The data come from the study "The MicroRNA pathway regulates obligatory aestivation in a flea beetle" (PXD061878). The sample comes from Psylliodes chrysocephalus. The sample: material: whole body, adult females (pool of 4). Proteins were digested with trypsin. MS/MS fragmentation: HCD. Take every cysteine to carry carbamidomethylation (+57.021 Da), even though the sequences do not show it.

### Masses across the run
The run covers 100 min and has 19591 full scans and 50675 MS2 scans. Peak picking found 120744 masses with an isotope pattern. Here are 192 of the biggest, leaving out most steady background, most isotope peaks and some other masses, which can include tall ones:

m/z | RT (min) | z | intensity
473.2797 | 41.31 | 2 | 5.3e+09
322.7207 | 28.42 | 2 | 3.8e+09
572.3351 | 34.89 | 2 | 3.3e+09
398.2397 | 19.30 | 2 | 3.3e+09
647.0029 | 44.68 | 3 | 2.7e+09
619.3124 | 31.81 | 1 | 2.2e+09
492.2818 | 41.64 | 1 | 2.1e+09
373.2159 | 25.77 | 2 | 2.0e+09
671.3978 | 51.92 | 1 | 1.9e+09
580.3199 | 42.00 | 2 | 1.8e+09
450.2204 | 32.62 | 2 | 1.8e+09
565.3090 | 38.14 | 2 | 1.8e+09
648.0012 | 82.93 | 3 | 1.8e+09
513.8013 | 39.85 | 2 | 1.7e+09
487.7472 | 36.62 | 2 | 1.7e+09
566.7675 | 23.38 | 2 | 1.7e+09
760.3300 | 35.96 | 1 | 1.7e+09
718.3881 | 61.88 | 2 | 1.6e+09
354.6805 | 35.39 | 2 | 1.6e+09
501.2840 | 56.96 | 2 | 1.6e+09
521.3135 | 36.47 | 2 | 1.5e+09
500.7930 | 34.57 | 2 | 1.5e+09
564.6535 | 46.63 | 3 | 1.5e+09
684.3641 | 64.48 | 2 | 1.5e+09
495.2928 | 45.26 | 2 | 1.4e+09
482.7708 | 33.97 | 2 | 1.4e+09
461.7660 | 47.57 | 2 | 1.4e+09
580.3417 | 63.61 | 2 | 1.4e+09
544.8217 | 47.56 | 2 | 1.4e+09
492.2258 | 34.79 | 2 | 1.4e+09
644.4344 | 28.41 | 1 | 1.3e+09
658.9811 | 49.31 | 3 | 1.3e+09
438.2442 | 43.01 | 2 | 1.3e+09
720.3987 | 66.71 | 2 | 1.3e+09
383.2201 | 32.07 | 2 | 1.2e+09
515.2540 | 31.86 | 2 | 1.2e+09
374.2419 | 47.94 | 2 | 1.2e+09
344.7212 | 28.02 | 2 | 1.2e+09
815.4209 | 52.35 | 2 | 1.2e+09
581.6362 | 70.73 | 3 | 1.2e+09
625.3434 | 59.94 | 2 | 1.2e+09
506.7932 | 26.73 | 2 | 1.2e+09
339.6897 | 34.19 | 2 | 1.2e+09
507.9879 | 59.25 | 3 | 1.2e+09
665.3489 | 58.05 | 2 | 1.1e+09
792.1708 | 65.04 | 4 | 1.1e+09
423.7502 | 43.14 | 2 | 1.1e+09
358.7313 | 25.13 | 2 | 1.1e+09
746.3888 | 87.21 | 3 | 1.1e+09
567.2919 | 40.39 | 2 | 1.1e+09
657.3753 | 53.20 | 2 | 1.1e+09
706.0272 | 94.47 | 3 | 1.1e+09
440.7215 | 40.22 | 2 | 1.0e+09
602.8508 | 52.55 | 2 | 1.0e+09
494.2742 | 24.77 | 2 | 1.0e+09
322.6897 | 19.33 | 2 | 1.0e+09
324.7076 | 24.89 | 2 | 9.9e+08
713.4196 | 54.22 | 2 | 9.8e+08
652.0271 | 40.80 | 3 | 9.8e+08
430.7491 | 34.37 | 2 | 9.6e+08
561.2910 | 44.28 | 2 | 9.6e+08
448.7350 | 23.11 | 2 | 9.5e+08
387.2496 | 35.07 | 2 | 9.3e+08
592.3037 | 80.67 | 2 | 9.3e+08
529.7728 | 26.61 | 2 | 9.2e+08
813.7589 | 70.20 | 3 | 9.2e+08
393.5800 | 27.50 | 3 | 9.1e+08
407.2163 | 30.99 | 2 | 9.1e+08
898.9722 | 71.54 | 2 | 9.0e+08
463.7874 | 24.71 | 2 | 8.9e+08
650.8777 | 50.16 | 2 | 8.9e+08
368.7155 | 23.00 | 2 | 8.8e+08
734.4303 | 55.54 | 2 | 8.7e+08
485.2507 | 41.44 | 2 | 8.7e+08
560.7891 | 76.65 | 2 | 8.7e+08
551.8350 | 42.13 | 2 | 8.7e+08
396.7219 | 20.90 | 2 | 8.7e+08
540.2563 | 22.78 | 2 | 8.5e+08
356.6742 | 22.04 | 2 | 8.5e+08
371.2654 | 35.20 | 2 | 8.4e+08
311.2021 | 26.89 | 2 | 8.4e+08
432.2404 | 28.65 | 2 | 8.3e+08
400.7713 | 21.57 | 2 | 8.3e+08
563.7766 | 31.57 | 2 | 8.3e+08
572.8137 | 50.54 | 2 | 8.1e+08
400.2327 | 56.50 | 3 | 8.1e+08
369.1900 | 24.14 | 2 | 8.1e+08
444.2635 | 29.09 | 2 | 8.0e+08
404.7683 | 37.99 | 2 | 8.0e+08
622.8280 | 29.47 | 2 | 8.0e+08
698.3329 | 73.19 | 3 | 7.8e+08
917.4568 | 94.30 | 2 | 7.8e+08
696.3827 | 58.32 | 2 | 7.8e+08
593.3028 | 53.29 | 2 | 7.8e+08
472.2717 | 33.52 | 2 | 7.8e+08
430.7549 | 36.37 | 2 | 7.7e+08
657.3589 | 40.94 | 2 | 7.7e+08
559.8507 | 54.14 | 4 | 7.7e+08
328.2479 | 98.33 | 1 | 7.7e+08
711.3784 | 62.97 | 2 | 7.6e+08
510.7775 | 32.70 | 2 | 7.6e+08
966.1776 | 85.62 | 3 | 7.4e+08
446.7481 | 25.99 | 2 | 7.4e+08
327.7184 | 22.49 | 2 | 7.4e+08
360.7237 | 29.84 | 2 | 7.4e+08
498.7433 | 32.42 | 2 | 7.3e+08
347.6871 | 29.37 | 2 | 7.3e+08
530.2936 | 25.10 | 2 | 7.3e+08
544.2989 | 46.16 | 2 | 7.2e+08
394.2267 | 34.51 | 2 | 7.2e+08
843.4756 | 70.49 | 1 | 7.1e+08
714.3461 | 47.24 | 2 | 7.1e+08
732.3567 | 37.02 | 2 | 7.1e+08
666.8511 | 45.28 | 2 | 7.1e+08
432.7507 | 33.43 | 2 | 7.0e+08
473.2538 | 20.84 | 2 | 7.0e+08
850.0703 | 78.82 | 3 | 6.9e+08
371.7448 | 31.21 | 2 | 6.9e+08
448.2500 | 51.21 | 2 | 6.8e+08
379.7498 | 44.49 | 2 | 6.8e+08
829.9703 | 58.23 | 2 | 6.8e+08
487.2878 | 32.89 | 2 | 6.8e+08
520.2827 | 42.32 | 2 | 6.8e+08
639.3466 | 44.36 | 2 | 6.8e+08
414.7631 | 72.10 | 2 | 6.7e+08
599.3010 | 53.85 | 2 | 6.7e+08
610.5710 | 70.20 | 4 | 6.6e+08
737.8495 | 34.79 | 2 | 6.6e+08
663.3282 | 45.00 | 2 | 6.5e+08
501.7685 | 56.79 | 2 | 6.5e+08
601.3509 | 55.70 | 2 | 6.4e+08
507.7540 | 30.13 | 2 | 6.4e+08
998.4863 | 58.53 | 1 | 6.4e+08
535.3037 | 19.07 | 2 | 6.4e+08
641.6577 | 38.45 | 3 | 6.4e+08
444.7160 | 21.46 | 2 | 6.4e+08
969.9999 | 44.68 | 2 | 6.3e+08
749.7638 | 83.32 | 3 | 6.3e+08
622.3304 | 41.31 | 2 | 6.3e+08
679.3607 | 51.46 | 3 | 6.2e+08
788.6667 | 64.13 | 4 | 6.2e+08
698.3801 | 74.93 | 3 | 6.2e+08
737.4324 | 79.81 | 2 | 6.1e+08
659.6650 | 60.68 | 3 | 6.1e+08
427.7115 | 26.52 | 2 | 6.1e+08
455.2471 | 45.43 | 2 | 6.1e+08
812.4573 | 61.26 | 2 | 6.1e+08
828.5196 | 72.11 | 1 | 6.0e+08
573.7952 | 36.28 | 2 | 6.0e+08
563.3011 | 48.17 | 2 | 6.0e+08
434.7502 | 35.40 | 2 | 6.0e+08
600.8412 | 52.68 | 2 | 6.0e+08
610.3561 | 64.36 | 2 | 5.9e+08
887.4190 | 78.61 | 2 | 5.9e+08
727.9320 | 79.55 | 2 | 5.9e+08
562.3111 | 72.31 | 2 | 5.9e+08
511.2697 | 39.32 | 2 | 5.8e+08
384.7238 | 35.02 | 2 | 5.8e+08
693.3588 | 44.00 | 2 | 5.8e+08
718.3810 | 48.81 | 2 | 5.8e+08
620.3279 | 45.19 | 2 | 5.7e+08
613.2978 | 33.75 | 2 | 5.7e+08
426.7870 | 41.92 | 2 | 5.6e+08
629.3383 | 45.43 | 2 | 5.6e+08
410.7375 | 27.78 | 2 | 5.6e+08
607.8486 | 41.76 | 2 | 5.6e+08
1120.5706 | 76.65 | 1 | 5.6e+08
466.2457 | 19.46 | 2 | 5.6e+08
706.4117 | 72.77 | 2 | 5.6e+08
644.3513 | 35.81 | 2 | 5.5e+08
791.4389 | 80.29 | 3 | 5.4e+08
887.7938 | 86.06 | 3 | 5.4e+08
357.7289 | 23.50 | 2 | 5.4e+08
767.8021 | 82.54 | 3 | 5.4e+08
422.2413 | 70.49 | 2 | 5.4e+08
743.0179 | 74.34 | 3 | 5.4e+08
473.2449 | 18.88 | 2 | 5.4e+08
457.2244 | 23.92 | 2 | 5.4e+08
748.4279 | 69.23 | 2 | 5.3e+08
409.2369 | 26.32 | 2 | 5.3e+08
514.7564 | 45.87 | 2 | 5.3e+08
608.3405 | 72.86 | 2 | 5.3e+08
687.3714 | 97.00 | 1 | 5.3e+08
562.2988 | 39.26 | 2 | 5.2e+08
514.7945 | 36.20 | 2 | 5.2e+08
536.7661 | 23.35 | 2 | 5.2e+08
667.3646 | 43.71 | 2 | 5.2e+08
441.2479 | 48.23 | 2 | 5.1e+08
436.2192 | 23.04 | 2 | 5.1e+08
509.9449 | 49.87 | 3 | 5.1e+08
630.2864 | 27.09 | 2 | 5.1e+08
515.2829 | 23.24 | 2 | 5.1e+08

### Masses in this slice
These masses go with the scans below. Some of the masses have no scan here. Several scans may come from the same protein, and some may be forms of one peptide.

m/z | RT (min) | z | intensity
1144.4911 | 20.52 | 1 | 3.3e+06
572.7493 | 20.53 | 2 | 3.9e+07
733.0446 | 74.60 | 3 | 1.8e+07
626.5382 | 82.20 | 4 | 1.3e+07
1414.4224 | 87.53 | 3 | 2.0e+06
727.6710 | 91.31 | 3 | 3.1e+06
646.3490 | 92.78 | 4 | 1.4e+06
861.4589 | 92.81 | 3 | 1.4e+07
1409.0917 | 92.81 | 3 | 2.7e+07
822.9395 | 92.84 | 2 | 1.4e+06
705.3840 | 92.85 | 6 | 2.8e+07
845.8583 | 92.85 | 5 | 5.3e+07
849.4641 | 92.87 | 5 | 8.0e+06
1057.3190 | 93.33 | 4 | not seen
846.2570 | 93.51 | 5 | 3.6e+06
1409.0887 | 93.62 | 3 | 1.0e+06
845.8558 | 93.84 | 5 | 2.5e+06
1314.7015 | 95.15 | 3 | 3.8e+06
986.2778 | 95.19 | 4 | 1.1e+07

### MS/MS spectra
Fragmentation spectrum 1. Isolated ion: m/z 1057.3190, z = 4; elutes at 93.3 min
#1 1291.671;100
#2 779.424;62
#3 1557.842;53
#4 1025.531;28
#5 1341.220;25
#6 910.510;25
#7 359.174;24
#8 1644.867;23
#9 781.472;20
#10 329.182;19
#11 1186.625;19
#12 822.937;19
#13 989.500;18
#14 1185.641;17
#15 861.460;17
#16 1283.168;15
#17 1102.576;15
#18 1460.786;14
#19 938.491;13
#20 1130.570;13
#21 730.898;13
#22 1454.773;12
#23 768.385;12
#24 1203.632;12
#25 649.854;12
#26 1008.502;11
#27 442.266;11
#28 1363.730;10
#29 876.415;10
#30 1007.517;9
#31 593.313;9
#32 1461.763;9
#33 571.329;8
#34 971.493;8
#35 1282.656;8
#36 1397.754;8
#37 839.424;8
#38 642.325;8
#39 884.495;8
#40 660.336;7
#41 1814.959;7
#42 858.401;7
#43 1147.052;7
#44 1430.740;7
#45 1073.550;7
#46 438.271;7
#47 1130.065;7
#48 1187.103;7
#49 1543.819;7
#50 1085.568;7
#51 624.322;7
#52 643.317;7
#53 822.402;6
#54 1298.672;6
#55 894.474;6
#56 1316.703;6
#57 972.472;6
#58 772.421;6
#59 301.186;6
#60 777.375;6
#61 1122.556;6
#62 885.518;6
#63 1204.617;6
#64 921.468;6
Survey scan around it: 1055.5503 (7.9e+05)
Call: NLMSTLSELITLNIVPIINTNDAVSPPPQIDEPIGGRPGK selected as M+2
Probability: 0.98
Source protein: Uncharacterized protein (PSYICH_LOCUS665, A0A9P0CKB1)
Identified fragments:
301.186  y3
329.182  internal TLN
359.174  b3
438.271  internal PIIN
442.266  internal ITLN
571.329  y6
642.325  b6-H2O
643.317  b6-NH3
660.336  b6
730.898  y14++
779.424  y15++
781.472  y8
822.937  y16++
858.401  b8-H2O
861.460  y25+++
876.415  b8
894.474  y26+++
910.510  y9
971.493  b9-H2O
972.472  b9-NH3
989.500  b9
1007.517  y10-H2O
1008.502  y10-NH3
1025.531  y10
1085.568  b10-NH3
1102.576  b10
1130.065  y22++
1130.570  y22++ iso1
1185.641  b11-H2O
1186.625  y23++
1203.632  b11
1282.656  y25-H2O++
1283.168  y25-NH3++
1291.671  y25++
1316.703  b12
1341.220  y26++
1363.730  y13
1397.754  y27++
1430.740  b13
1454.773  y28++
1460.786  y14
1543.819  b14
1557.842  y15
1644.867  y16
1814.959  y18

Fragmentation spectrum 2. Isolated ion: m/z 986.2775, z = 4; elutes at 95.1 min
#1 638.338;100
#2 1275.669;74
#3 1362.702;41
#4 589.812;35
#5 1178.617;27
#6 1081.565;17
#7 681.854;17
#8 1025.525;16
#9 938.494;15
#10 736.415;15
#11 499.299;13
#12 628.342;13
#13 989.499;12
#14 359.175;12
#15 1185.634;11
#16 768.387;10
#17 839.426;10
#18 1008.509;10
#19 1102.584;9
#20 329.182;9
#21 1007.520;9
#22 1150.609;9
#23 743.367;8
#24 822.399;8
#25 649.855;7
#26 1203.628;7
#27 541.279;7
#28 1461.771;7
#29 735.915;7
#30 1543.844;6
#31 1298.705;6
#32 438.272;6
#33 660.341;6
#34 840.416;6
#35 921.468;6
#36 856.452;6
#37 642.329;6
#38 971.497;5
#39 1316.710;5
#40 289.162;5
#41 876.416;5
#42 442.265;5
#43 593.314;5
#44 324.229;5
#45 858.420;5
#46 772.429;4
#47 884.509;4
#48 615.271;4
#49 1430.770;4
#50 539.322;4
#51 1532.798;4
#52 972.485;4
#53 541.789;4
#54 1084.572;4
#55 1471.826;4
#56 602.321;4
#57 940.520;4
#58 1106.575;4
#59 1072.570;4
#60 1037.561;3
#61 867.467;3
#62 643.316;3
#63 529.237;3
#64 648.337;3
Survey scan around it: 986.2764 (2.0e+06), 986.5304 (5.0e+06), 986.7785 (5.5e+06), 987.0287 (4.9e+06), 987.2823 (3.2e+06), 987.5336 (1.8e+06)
Call: NLMSTLSELITLNIVPIINTNDAVSPPPQIDEPIGGR
Probability: 0.99
Source protein: Uncharacterized protein (PSYICH_LOCUS665, A0A9P0CKB1)
Identified fragments:
289.162  y3
324.229  internal PII
329.182  internal TLN
359.175  b3
438.272  internal PIIN
442.265  internal ITLN
499.299  y5
539.322  internal PIINT
589.812  y11++
628.342  y6
638.338  y12++
642.329  b6-H2O
643.316  b6-NH3
648.337  internal PPPQID
660.341  b6
681.854  y13++
743.367  y7
839.426  y8-NH3
856.452  y8
876.416  b8
989.499  b9
1081.565  y10
1084.572  b10-H2O
1102.584  b10
1178.617  y11
1203.628  b11
1275.669  y12
1298.705  b12-H2O
1316.710  b12
1362.702  y13
1461.771  y14
1532.798  y15
1543.844  b14

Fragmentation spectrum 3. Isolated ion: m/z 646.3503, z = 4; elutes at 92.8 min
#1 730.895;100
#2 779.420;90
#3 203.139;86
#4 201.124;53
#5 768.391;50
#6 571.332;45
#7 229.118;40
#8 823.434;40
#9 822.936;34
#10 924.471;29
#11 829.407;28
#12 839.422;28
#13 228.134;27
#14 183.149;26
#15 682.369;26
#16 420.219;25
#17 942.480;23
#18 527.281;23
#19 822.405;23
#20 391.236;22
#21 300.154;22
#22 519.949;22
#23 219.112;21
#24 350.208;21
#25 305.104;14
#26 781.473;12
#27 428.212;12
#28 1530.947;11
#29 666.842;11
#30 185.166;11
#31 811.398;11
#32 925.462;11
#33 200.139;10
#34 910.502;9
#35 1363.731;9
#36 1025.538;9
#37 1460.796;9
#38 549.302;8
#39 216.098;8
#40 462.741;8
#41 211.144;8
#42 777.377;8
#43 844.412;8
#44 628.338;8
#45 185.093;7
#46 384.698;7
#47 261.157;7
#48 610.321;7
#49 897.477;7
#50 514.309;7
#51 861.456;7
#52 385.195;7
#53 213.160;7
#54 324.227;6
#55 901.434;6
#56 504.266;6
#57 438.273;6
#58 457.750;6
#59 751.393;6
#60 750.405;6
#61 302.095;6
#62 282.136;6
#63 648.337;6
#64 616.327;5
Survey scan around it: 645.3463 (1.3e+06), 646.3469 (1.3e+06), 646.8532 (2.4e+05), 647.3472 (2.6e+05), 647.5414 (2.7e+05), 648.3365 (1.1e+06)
Call: PIINTNDAVSPPPQIDEPIGGRPGK
Probability: 0.90
Source protein: Uncharacterized protein (PSYICH_LOCUS665, A0A9P0CKB1)
Identified fragments:
183.149  a2
185.093  internal SP
200.139  internal IN-CO
201.124  internal ID-CO
211.144  b2
216.098  internal NT
228.134  internal IN
229.118  internal ID
261.157  y8+++
324.227  b3
391.236  y8++
438.273  b4
504.266  y10-H2O++
514.309  y5
519.949  y15+++
571.332  y6
648.337  internal PPPQID
682.369  y13++
730.895  y14++
768.391  b7
779.420  y15++
781.473  y8
822.405  b8-NH3
822.936  y16++
823.434  y16++ iso1
839.422  b8
861.456  p+++
910.502  y9
1025.538  b10
1363.731  y13
1460.796  y14

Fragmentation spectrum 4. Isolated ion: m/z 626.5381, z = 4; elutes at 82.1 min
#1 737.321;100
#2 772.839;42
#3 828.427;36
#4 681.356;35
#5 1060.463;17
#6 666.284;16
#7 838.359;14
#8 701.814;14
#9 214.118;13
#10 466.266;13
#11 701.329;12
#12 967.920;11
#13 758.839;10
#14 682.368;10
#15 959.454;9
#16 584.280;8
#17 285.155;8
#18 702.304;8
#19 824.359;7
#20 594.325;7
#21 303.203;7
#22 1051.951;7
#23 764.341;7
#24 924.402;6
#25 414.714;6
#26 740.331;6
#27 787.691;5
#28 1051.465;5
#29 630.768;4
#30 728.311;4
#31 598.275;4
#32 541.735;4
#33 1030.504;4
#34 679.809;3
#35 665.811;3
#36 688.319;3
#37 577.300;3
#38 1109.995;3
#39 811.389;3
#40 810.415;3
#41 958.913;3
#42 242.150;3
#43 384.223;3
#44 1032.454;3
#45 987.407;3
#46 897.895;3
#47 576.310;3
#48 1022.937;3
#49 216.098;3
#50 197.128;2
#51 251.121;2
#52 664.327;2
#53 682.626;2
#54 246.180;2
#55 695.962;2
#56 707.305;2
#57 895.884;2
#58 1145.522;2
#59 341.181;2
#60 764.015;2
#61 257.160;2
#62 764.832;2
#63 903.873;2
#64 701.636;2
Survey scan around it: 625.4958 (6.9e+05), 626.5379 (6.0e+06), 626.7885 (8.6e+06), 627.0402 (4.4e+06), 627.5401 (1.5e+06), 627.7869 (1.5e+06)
Call: AAAAVGQSGLMSLYDAMFSQYGVK, carrying a calcium ion in place of two protons (+37.947 Da) at an undetermined site
Probability: 0.90
Source protein: Uncharacterized protein (PSYICH_LOCUS665, A0A9P0CKB1)
Identified fragments:
214.118  b3
216.098  internal QS
242.150  internal AAV
246.180  y2
257.160  a4
285.155  b4
303.203  y3
341.181  y6++
384.223  b5
414.714  y7++
466.266  y4
577.300  y5-NH3
594.325  y5
664.327  y6-NH3
681.356  y6
764.832  y13-H2O++
810.415  y7-H2O
811.389  y7-NH3
828.427  y7
895.884  y15++
924.402  y16++
958.913  y17-H2O++
959.454  y8
967.920  y17++
1022.937  y18-H2O++
1030.504  y9
1051.465  y19-H2O++
1051.951  y19-NH3++
1060.463  y19++
1109.995  y20++
1145.522  y21++

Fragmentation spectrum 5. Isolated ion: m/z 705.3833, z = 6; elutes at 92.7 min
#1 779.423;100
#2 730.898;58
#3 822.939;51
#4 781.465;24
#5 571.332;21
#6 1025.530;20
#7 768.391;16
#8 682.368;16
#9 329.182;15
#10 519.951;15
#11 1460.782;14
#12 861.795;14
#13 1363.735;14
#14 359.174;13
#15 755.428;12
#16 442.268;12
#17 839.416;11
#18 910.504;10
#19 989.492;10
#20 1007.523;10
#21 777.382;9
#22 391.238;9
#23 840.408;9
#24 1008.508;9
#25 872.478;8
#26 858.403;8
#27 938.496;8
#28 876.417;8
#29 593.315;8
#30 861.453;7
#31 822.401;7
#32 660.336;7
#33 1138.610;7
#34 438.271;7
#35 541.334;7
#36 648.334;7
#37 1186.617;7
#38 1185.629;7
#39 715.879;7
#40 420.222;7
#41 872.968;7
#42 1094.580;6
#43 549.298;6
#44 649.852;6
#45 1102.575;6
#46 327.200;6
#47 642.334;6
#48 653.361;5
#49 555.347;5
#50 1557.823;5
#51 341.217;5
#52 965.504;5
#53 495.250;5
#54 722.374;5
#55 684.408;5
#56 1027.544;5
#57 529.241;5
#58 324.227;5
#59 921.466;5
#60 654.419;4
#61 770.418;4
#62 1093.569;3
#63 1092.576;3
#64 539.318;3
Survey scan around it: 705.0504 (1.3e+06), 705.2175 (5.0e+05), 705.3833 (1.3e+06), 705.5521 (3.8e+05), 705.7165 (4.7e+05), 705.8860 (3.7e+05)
Call: NLMSTLSELITLNIVPIINTNDAVSPPPQIDEPIGGRPGK selected as M+3
Probability: 0.80
Lower-ranked matches: anything else, 0.20
Source protein: Uncharacterized protein (PSYICH_LOCUS665, A0A9P0CKB1), if the peptide is right
Identified fragments:
324.227  internal PII
327.200  internal NIV
329.182  internal TLN
341.217  internal LNI
359.174  b3
391.238  y8++
420.222  internal PPPQ
438.271  internal PIIN
442.268  internal ITLN
519.951  y15+++
529.241  b5-H2O
539.318  internal PIINT
571.332  y6
642.334  b6-H2O
648.334  internal PPPQID
653.361  internal PIINTN
660.336  b6
682.368  y13++
684.408  y7
722.374  y14-NH3++
730.898  y14++
770.418  y15-H2O++
779.423  y15++
781.465  y8
822.939  y16++
858.403  b8-H2O
861.453  y25+++
861.795  y25+++ iso1
872.478  y17++
876.417  b8
910.504  y9
965.504  y19++
989.492  b9
1007.523  y10-H2O
1008.508  y10-NH3
1025.530  y10
1102.575  b10
1138.610  y11
1185.629  b11-H2O
1186.617  y23++
1363.735  y13
1460.782  y14
1557.823  y15

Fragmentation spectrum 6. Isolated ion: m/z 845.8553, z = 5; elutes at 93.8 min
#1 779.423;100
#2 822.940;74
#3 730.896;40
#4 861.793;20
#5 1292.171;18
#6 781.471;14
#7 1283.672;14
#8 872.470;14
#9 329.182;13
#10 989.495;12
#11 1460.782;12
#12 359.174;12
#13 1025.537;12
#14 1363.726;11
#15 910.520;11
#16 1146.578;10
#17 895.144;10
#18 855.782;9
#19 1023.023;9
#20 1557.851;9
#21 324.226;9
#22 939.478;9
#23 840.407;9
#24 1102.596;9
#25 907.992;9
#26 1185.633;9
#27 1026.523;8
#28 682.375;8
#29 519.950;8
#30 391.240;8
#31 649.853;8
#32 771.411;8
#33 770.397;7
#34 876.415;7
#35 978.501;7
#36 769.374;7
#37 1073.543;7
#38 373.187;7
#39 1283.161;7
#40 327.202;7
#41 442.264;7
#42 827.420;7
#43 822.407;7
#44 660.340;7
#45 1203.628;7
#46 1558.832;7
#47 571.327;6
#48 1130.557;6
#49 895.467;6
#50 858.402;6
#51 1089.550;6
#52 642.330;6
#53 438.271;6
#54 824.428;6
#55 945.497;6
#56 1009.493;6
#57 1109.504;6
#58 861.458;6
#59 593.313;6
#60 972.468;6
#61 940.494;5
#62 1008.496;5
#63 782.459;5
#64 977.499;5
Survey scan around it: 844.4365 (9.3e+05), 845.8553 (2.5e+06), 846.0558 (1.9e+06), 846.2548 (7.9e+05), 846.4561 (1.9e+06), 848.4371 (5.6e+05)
Relative to scan 2, this peptide measures about 283.16 Da heavier. Recurring here: scan 2's b3, b6, b8, b9, b10 and b11.
Call: NLMSTLSELITLNIVPIINTN(deam)DAVSPPPQIDEPIGGRPGK
Probability: 0.95
Source protein: Uncharacterized protein (PSYICH_LOCUS665, A0A9P0CKB1)
Identified fragments:
324.226  internal PII
327.202  internal NIV
329.182  internal TLN
359.174  b3
391.240  y8++
438.271  internal PIIN
442.264  internal ITLN
519.950  y15+++
571.327  y6
642.330  b6-H2O
660.340  b6
682.375  y13++
730.896  y14++
779.423  y15++
781.471  y8
822.940  y16++
858.402  b8-H2O
861.793  y25+++
872.470  y17++
876.415  b8
907.992  y18++
910.520  y9
972.468  b9-NH3
989.495  b9
1008.496  y10-NH3
1009.493  y10-NH3 iso1
1023.023  y20++
1025.537  y10
1073.543  y21++
1102.596  b10
1130.557  y22++
1185.633  b11-H2O
1203.628  b11
1283.161  y25-H2O++
1283.672  y25-NH3++
1292.171  y25++
1363.726  y13
1460.782  y14
1557.851  y15

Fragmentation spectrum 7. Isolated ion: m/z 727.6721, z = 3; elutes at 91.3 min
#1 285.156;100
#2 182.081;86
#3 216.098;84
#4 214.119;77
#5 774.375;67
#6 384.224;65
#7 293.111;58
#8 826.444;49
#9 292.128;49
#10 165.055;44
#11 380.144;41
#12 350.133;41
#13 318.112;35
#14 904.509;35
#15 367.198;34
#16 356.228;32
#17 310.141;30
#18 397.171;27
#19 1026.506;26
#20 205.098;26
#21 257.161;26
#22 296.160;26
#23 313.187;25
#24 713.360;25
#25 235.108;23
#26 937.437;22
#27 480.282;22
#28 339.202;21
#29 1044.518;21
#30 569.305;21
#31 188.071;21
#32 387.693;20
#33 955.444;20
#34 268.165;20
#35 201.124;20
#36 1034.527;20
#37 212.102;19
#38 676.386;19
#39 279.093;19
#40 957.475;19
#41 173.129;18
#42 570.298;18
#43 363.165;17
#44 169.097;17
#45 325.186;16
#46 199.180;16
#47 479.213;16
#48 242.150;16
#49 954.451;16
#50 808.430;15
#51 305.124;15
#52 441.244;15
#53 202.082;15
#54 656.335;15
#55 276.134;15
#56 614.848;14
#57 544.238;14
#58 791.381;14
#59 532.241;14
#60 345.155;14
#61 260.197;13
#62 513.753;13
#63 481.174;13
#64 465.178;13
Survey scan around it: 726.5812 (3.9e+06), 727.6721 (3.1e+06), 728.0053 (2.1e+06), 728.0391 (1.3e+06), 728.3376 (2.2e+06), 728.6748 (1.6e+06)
Relative to scan 4, this peptide measures about 322.13 Da lighter. The peaks in common include that scan's b3, b4 and b5.
Call: AAAAVGQSGLMSLYDAMFSQY
Probability: 0.99
Source protein: Uncharacterized protein (PSYICH_LOCUS665, A0A9P0CKB1)
Identified fragments:
182.081  y1
214.119  b3
242.150  internal AAV
257.161  a4
285.156  b4
292.128  y2-H2O
293.111  y2-NH3
310.141  y2
313.187  internal AAAV
318.112  internal DAM
345.155  internal FSQ-H2O
350.133  internal YDA
356.228  a5
363.165  internal FSQ
380.144  y3-NH3
384.224  b5
397.171  y3
441.244  b6
465.178  internal DAMF
479.213  internal SLYD
481.174  internal YDAM
544.238  y4
569.305  b7
656.335  b8
713.360  b9
808.430  b10-H2O
826.444  b10
957.475  b11
1026.506  b12-H2O
1044.518  b12

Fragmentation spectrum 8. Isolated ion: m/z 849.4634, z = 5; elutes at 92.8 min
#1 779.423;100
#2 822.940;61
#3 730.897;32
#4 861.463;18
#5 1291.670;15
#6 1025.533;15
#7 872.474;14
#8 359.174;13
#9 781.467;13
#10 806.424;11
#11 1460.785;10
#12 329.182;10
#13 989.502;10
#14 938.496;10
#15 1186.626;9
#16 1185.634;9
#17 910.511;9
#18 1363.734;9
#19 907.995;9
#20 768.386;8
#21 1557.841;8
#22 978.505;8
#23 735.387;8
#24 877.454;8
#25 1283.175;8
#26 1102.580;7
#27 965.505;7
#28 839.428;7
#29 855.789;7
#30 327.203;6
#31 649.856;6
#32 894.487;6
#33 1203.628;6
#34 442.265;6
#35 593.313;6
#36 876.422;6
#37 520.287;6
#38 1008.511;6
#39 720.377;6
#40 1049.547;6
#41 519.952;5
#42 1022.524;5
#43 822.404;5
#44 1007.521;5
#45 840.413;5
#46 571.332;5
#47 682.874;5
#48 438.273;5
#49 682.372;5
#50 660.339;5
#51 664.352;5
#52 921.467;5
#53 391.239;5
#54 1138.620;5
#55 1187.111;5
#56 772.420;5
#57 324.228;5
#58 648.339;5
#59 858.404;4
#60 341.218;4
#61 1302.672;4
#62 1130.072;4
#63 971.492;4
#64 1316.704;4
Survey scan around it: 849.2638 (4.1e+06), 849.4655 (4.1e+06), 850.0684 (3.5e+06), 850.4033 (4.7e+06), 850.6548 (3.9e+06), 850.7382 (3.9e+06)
Call: NLMSTLSELITLNIVP(ox)IINTNDAVSPPPQIDEPIGGRPGK selected as M+3
Probability: 0.90
Source protein: Uncharacterized protein (PSYICH_LOCUS665, A0A9P0CKB1)
Identified fragments:
327.203  internal NIV
329.182  internal TLN
341.218  internal LNI
359.174  b3
391.239  y8++
442.265  internal ITLN
519.952  y15+++
520.287  y15+++ iso1
571.332  y6
648.339  internal PPPQID
660.339  b6
682.372  y13++
682.874  y13++ iso1
730.897  y14++
779.423  y15++
781.467  y8
822.940  y16++
858.404  b8-H2O
872.474  y17++
876.422  b8
907.995  y18++
910.511  y9
965.505  y19++
971.492  b9-H2O
989.502  b9
1007.521  y10-H2O
1008.511  y10-NH3
1022.524  y20++
1025.533  y10
1102.580  b10
1130.072  y22++
1138.620  y11
1186.626  y23++
1203.628  b11
1316.704  b12
1363.734  y13
1460.785  y14
1557.841  y15

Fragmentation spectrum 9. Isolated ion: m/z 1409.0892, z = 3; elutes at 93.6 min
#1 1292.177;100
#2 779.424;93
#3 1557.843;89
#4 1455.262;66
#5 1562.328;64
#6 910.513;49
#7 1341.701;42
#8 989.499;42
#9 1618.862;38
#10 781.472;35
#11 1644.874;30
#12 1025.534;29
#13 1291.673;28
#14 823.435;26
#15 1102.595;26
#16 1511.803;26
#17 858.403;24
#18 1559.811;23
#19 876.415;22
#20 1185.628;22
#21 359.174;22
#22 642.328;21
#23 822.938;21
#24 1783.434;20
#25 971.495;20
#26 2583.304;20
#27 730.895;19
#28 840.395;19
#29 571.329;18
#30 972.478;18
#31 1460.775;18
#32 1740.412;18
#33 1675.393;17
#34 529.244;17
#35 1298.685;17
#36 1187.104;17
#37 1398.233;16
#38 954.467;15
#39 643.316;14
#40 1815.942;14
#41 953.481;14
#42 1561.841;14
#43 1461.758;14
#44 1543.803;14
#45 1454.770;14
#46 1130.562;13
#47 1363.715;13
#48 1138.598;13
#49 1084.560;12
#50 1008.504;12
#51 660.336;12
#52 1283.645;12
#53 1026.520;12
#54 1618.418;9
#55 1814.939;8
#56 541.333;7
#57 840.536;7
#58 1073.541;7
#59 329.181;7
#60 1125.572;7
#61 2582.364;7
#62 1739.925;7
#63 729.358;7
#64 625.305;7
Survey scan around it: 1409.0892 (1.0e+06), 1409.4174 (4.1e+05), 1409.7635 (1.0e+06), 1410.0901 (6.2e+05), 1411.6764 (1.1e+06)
Same neutral mass as scan 6, at another charge and at about the same time. Shared peaks include that scan's y14, y14++, y15, y15++, y16++, y21++, y22++ and y25++.
Call: NLMSTLSELITLNIVPIINTN(deam)DAVSPPPQIDEPIGGRPGK
Probability: 0.75
Lower-ranked matches: NLMSTLSELITLNIVPIIN(deam)TNDAVSPPPQIDEPIGGRPGK, 0.05; anything else, 0.20
Source protein: Uncharacterized protein (PSYICH_LOCUS665, A0A9P0CKB1), if the peptide is right
Identified fragments (top candidate):
329.181  internal TLN
359.174  b3
529.244  b5-H2O
571.329  y6
642.328  b6-H2O
643.316  b6-NH3
660.336  b6
729.358  b7-H2O
730.895  y14++
779.424  y15++
781.472  y8
822.938  y16++
823.435  y16++ iso1
858.403  b8-H2O
876.415  b8
910.513  y9
971.495  b9-H2O
972.478  b9-NH3
989.499  b9
1008.504  y10-NH3
1025.534  y10
1073.541  y21++
1084.560  b10-H2O
1102.595  b10
1130.562  y22++
1185.628  b11-H2O
1187.104  y23++
1283.645  y25-NH3++
1292.177  y25++
1298.685  b12-H2O
1341.701  y26++
1363.715  y13
1398.233  y27++
1455.262  y28++
1460.775  y14
1511.803  y29++
1557.843  y15
1562.328  y30++
1618.862  y31++
1644.874  y16
1675.393  y32++
1739.925  y33++
1740.412  y33++ iso1
1783.434  y34++
2583.304  y25

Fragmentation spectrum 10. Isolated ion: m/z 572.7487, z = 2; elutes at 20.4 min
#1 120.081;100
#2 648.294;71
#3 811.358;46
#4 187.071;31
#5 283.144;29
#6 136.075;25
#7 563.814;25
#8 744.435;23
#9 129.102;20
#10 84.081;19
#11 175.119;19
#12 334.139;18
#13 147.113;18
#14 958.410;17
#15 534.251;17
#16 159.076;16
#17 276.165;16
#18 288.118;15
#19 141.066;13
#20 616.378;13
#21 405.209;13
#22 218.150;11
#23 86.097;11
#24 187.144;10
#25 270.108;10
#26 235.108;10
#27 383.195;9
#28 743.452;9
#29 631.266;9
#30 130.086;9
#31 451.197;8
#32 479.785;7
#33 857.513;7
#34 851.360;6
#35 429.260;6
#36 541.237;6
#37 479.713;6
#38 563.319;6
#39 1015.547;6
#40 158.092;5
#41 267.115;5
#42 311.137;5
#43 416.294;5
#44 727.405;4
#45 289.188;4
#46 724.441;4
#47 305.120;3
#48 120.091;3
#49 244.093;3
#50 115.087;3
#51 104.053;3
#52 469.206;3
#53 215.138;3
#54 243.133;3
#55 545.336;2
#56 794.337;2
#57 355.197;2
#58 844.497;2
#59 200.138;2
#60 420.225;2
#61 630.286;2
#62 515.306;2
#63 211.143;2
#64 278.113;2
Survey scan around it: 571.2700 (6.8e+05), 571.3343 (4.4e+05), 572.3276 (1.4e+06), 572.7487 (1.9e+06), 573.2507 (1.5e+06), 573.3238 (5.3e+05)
Call: ADFYNEETR
Probability: 0.99
Source protein: Uncharacterized protein (PSYICH_LOCUS665, A0A9P0CKB1)
Identified fragments:
120.081  imm F
136.075  imm Y
158.092  y1-NH3
159.076  a2
175.119  y1
187.071  b2
244.093  internal NE
276.165  y2
278.113  internal YN
283.144  internal FY-CO
311.137  internal FY
334.139  b3
405.209  y3
479.713  y7++
534.251  y4
630.286  y5-H2O
631.266  y5-NH3
648.294  y5
794.337  y6-NH3
811.358  y6
Probably co-isolated: KGNTPLIMAAK/2 at m/z 572.33, with y1 147.113, y2 218.150, y3 289.188, y4 420.225, y7 743.452, y8 844.497

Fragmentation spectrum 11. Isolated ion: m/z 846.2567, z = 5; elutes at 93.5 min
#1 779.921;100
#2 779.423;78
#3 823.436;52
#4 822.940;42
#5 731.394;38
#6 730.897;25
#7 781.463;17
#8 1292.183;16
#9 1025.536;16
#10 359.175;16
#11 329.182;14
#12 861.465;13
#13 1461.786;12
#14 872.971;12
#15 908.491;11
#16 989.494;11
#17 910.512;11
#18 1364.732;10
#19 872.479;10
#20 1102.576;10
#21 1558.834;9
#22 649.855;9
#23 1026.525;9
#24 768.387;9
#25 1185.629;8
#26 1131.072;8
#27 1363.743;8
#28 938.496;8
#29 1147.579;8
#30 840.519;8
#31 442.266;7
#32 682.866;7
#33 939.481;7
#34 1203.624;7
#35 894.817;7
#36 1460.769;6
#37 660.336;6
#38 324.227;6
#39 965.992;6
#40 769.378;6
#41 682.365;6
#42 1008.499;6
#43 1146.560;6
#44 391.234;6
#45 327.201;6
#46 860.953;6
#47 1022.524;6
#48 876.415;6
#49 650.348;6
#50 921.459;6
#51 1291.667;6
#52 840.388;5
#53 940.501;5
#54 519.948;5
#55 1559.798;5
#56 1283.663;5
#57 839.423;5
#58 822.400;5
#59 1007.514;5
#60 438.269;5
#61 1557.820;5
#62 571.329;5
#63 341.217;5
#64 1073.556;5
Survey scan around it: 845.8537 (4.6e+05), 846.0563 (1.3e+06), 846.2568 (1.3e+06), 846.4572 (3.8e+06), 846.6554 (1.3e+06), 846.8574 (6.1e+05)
Call: NLMSTLSELITLNIVPIIN(deam)TNDAVSPPPQIDEPIGGRPGK selected as M+2
Probability: 0.45
Lower-ranked matches: NLMSTLSELITLN(deam)IVPIINTNDAVSPPPQIDEPIGGRPGK selected as M+2, 0.15; NLMSTLSELITLNIVPIINTNDAVSPPPQIDEPIGGRPGK selected as M+3, 0.10; NLMSTLSELITLNIVPIINTN(deam)DAVSPPPQIDEPIGGRPGK selected as M+2, 0.10; anything else, 0.20
Source protein: Uncharacterized protein (PSYICH_LOCUS665, A0A9P0CKB1)
Identified fragments (top candidate):
324.227  internal PII
327.201  internal NIV
329.182  internal TLN
341.217  internal LNI
359.175  b3
391.234  y8++
442.266  internal ITLN
519.948  y15+++
571.329  y6
660.336  b6
682.365  y13++
682.866  y13++ iso1
730.897  y14++
731.394  y14++ iso1
779.423  y15++
779.921  y15++ iso1
781.463  y8
822.940  y16++
823.436  y16++ iso1
872.479  y17++
876.415  b8
894.817  y26+++
910.512  y9
989.494  b9
1007.514  y10-H2O
1008.499  y10-NH3
1022.524  y20++
1025.536  y10
1102.576  b10
1185.629  b11-H2O
1203.624  b11
1283.663  y25-NH3++
1292.183  y25++
1363.743  y13
1460.769  y14
1557.820  y15
1558.834  y15 iso1

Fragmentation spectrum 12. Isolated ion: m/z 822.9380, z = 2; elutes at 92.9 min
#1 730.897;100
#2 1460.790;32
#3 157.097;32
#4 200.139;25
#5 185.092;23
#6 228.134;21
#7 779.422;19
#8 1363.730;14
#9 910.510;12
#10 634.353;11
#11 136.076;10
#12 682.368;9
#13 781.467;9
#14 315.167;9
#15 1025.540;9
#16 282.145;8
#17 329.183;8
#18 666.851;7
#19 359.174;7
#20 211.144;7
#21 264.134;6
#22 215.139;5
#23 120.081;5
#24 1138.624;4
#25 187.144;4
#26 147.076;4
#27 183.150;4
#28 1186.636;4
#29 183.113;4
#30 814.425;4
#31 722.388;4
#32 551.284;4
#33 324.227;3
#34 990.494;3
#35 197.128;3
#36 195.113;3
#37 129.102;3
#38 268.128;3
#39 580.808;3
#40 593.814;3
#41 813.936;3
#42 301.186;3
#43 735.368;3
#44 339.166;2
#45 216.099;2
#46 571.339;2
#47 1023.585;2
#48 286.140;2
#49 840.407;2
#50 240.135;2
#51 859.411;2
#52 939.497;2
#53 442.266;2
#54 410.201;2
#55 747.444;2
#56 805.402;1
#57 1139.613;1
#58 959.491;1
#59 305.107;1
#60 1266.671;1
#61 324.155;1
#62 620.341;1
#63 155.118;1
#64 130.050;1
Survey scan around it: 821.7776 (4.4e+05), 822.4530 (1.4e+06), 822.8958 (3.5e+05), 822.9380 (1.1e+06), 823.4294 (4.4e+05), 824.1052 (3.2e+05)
Relative to scan 3, this peptide measures about 937.51 Da lighter. The peaks in common include scan 3's y6, y8, y9, y13, y13++, y14, y14++ and y15++.
Call: SPPPQIDEPIGGRPGK
Probability: 0.99
Source protein: Uncharacterized protein (PSYICH_LOCUS665, A0A9P0CKB1)
Identified fragments:
129.102  y1-H2O
157.097  a2
183.150  internal PI-CO
185.092  b2
195.113  internal PP
211.144  internal PI
228.134  internal IGG
264.134  b3-H2O
282.145  b3
301.186  y3
551.284  internal PPQID
571.339  y6
620.341  b6
682.368  y13++
722.388  y14-NH3++
730.897  y14++
735.368  b7
779.422  y15++
781.467  y8
813.936  p-H2O++
814.425  p-NH3++
910.510  y9
1025.540  y10
1138.624  y11
1266.671  y12
1363.730  y13
1460.790  y14

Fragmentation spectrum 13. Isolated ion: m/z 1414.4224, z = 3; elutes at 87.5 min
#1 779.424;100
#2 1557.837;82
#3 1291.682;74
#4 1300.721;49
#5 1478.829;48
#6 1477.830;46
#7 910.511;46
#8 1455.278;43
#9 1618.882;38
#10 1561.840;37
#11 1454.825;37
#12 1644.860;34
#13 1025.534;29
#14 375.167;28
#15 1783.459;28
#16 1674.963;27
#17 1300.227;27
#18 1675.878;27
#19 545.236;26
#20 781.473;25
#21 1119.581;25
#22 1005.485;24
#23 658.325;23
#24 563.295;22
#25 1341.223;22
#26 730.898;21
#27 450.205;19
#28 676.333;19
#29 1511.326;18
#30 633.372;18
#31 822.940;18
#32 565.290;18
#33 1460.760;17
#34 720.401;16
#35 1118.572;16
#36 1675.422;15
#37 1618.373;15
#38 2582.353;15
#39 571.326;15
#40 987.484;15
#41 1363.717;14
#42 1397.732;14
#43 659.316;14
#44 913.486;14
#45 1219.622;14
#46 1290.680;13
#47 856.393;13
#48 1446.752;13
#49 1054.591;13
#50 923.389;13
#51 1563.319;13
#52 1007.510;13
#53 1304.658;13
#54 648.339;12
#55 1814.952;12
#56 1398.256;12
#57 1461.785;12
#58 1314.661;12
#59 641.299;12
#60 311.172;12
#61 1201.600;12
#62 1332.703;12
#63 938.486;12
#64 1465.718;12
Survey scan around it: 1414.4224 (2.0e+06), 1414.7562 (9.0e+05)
Call: NLM(ox)STLSELITLNIVPIINTNDAVSPPPQIDEPIGGRPGK selected as M+1
Probability: 0.80
Lower-ranked matches: NLM(ox)STLSELITLN(deam)IVPIINTNDAVSPPPQIDEPIGGRPGK, 0.10
Source protein: Uncharacterized protein (PSYICH_LOCUS665, A0A9P0CKB1)
Identified fragments (top candidate):
311.172  b3-CH4SO
375.167  b3
545.236  b5-H2O
571.326  y6
648.339  a6
658.325  b6-H2O
659.316  b6-NH3
676.333  b6
730.898  y14++
779.424  y15++
781.473  y8
822.940  y16++
910.511  y9
987.484  b9-H2O
1005.485  b9
1007.510  y10-H2O
1025.534  y10
1118.572  b10
1119.581  b10 iso1
1201.600  b11-H2O
1219.622  b11
1291.682  y25++
1332.703  b12
1341.223  y26++
1363.717  y13
1397.732  y27++
1446.752  b13
1460.760  y14
1511.326  y29++
1557.837  y15
1561.840  y30++
1618.373  y31++
1618.882  y31++ iso1
1644.860  y16
1674.963  y32++
1814.952  y18
2582.353  y25

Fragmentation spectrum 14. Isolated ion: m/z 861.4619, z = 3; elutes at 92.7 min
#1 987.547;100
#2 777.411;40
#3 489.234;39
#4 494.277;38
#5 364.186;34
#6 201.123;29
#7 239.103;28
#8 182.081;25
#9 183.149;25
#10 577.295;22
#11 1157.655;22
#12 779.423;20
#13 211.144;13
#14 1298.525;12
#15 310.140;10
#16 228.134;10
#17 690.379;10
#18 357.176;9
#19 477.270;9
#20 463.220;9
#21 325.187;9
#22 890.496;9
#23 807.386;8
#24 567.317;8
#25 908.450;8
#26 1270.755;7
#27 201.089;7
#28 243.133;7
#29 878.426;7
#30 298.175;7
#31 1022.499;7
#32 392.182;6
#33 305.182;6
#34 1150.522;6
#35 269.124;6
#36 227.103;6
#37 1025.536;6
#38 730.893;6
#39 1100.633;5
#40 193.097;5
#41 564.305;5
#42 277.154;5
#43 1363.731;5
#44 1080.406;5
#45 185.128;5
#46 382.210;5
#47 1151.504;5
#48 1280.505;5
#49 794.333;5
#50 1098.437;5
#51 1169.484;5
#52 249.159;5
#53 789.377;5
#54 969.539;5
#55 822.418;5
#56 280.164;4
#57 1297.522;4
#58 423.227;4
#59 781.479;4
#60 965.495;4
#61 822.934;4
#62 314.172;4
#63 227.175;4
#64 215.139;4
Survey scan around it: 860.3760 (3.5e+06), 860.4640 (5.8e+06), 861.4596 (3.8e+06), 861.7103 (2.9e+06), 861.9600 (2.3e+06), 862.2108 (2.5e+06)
The same neutral mass as scan 3, in a different charge state and at about the same time. Shared peaks include that scan's b2, b10, y8, y13, y14++, y15++ and y16++.
Call: PIINTNDAVSPPPQIDEPIGGRPGK
Probability: 0.85
Lower-ranked matches: anything else, 0.15
Source protein: Uncharacterized protein (PSYICH_LOCUS665, A0A9P0CKB1)
Identified fragments:
183.149  a2
211.144  b2
730.893  y14++
779.423  y15++
781.479  y8
822.934  y16++
965.495  y19++
1025.536  b10
1363.731  y13

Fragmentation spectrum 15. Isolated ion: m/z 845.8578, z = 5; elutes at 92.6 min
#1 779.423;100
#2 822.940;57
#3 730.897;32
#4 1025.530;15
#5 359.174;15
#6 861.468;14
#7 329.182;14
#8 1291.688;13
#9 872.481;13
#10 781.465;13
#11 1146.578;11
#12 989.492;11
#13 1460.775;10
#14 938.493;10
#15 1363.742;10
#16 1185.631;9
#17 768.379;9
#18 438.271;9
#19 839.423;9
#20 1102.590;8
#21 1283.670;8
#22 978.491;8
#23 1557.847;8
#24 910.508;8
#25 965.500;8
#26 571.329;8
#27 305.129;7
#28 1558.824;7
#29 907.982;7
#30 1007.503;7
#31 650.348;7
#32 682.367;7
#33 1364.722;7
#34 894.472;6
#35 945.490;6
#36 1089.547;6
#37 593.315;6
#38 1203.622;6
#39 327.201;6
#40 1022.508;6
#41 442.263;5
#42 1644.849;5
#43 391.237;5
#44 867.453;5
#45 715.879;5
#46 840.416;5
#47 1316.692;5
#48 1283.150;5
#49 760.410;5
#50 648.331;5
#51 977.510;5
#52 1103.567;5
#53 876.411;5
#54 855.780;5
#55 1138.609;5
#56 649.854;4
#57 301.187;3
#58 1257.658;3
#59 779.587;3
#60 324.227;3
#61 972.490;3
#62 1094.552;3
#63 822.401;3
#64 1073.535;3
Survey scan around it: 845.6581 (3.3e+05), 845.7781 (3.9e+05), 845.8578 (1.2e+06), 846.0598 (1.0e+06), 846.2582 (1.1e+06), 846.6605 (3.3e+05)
Call: NLMSTLSELITLNIVPIINTNDAVSPPPQIDEPIGGRPGK selected as M+1
Probability: 0.95
Source protein: Uncharacterized protein (PSYICH_LOCUS665, A0A9P0CKB1)
Identified fragments:
301.187  y3
324.227  internal PII
327.201  internal NIV
329.182  internal TLN
359.174  b3
391.237  y8++
438.271  internal PIIN
442.263  internal ITLN
571.329  y6
648.331  internal PPPQID
682.367  y13++
730.897  y14++
779.423  y15++
781.465  y8
822.940  y16++
861.468  y25+++
872.481  y17++
876.411  b8
894.472  y26+++
907.982  y18++
910.508  y9
965.500  y19++
972.490  b9-NH3
989.492  b9
1022.508  y20++
1025.530  y10
1102.590  b10
1138.609  y11
1185.631  b11-H2O
1203.622  b11
1283.150  y25-NH3++
1291.688  y25++
1316.692  b12
1363.742  y13
1460.775  y14
1557.847  y15
1644.849  y16

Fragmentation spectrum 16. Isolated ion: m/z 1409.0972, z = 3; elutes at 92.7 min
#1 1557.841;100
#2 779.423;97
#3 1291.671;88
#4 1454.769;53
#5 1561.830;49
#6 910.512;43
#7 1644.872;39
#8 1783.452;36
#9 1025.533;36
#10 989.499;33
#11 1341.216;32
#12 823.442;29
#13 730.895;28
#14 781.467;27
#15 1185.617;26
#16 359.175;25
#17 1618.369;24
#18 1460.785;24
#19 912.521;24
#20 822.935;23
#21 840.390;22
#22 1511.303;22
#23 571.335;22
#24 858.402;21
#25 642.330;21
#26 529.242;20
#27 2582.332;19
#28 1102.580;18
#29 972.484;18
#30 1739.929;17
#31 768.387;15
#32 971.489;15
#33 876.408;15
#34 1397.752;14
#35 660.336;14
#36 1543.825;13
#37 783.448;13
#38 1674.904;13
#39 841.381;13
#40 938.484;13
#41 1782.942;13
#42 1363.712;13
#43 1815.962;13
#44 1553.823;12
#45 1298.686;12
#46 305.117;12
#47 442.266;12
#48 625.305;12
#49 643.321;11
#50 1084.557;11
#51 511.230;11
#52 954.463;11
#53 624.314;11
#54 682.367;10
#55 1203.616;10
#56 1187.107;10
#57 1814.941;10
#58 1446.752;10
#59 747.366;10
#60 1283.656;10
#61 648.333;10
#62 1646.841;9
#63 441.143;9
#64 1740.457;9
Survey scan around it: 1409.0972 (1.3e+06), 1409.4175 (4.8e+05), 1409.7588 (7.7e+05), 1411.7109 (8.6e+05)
Call: NLMSTLSELITLNIVPIINTNDAVSPPPQIDEPIGGRPGK selected as M+1
Probability: 0.99
Source protein: Uncharacterized protein (PSYICH_LOCUS665, A0A9P0CKB1)
Identified fragments:
359.175  b3
442.266  internal ITLN
529.242  b5-H2O
571.335  y6
642.330  b6-H2O
643.321  b6-NH3
648.333  internal PPPQID
660.336  b6
682.367  y13++
730.895  y14++
747.366  b7
779.423  y15++
781.467  y8
822.935  y16++
823.442  y16++ iso1
858.402  b8-H2O
876.408  b8
910.512  y9
971.489  b9-H2O
972.484  b9-NH3
989.499  b9
1025.533  y10
1084.557  b10-H2O
1102.580  b10
1185.617  b11-H2O
1203.616  b11
1291.671  y25++
1298.686  b12-H2O
1341.216  y26++
1363.712  y13
1397.752  y27++
1454.769  y28++
1460.785  y14
1511.303  y29++
1543.825  b14
1557.841  y15
1561.830  y30++
1618.369  y31++
1644.872  y16
1674.904  y32++
1739.929  b16
1782.942  y34++
1783.452  y34++ iso1
1814.941  y18
2582.332  y25

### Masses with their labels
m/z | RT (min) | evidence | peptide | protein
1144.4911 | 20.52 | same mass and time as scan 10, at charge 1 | ADFYNEETR | Uncharacterized protein (A0A9P0CKB1)
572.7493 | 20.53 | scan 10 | ADFYNEETR | Uncharacterized protein (A0A9P0CKB1)
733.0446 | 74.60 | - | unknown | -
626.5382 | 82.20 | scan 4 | AAAAVGQSGLMSLYDAMFSQYGVK, carrying a calcium ion in place of two protons (+37.947 Da) at an undetermined site | Uncharacterized protein (A0A9P0CKB1)
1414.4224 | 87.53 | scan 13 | NLM(ox)STLSELITLNIVPIINTNDAVSPPPQIDEPIGGRPGK selected as M+1 (uncertain) | Uncharacterized protein (A0A9P0CKB1)
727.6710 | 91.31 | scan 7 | AAAAVGQSGLMSLYDAMFSQY | Uncharacterized protein (A0A9P0CKB1)
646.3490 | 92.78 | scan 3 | PIINTNDAVSPPPQIDEPIGGRPGK | Uncharacterized protein (A0A9P0CKB1)
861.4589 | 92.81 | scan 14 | PIINTNDAVSPPPQIDEPIGGRPGK | Uncharacterized protein (A0A9P0CKB1)
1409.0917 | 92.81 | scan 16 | NLMSTLSELITLNIVPIINTNDAVSPPPQIDEPIGGRPGK selected as M+1 | Uncharacterized protein (A0A9P0CKB1)
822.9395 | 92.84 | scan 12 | SPPPQIDEPIGGRPGK | Uncharacterized protein (A0A9P0CKB1)
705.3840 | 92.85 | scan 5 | NLMSTLSELITLNIVPIINTNDAVSPPPQIDEPIGGRPGK selected as M+3 (uncertain) | Uncharacterized protein (A0A9P0CKB1), if the peptide is right
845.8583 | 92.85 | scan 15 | NLMSTLSELITLNIVPIINTNDAVSPPPQIDEPIGGRPGK selected as M+1 | Uncharacterized protein (A0A9P0CKB1)
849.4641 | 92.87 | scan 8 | NLMSTLSELITLNIVP(ox)IINTNDAVSPPPQIDEPIGGRPGK selected as M+3 | Uncharacterized protein (A0A9P0CKB1)
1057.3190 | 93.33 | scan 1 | NLMSTLSELITLNIVPIINTNDAVSPPPQIDEPIGGRPGK selected as M+2 | Uncharacterized protein (A0A9P0CKB1)
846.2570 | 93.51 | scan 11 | NLMSTLSELITLNIVPIIN(deam)TNDAVSPPPQIDEPIGGRPGK selected as M+2 (uncertain) | Uncharacterized protein (A0A9P0CKB1)
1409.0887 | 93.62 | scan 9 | NLMSTLSELITLNIVPIINTN(deam)DAVSPPPQIDEPIGGRPGK (uncertain) | Uncharacterized protein (A0A9P0CKB1), if the peptide is right
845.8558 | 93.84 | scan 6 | NLMSTLSELITLNIVPIINTN(deam)DAVSPPPQIDEPIGGRPGK | Uncharacterized protein (A0A9P0CKB1)
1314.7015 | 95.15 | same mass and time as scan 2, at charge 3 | NLMSTLSELITLNIVPIINTNDAVSPPPQIDEPIGGR | Uncharacterized protein (A0A9P0CKB1)
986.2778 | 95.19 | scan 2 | NLMSTLSELITLNIVPIINTNDAVSPPPQIDEPIGGR | Uncharacterized protein (A0A9P0CKB1)

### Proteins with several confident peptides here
- Scans 1, 2, 3, 4, 6, 7, 8, 10, 11, 12, 13, 14, 15 and 16: 7 peptides of Uncharacterized protein (PSYICH_LOCUS665, A0A9P0CKB1). These scans cover residues 152-175, 184-192 and 194-233 of its 661 residues. Scans 5 and 9 may belong here too.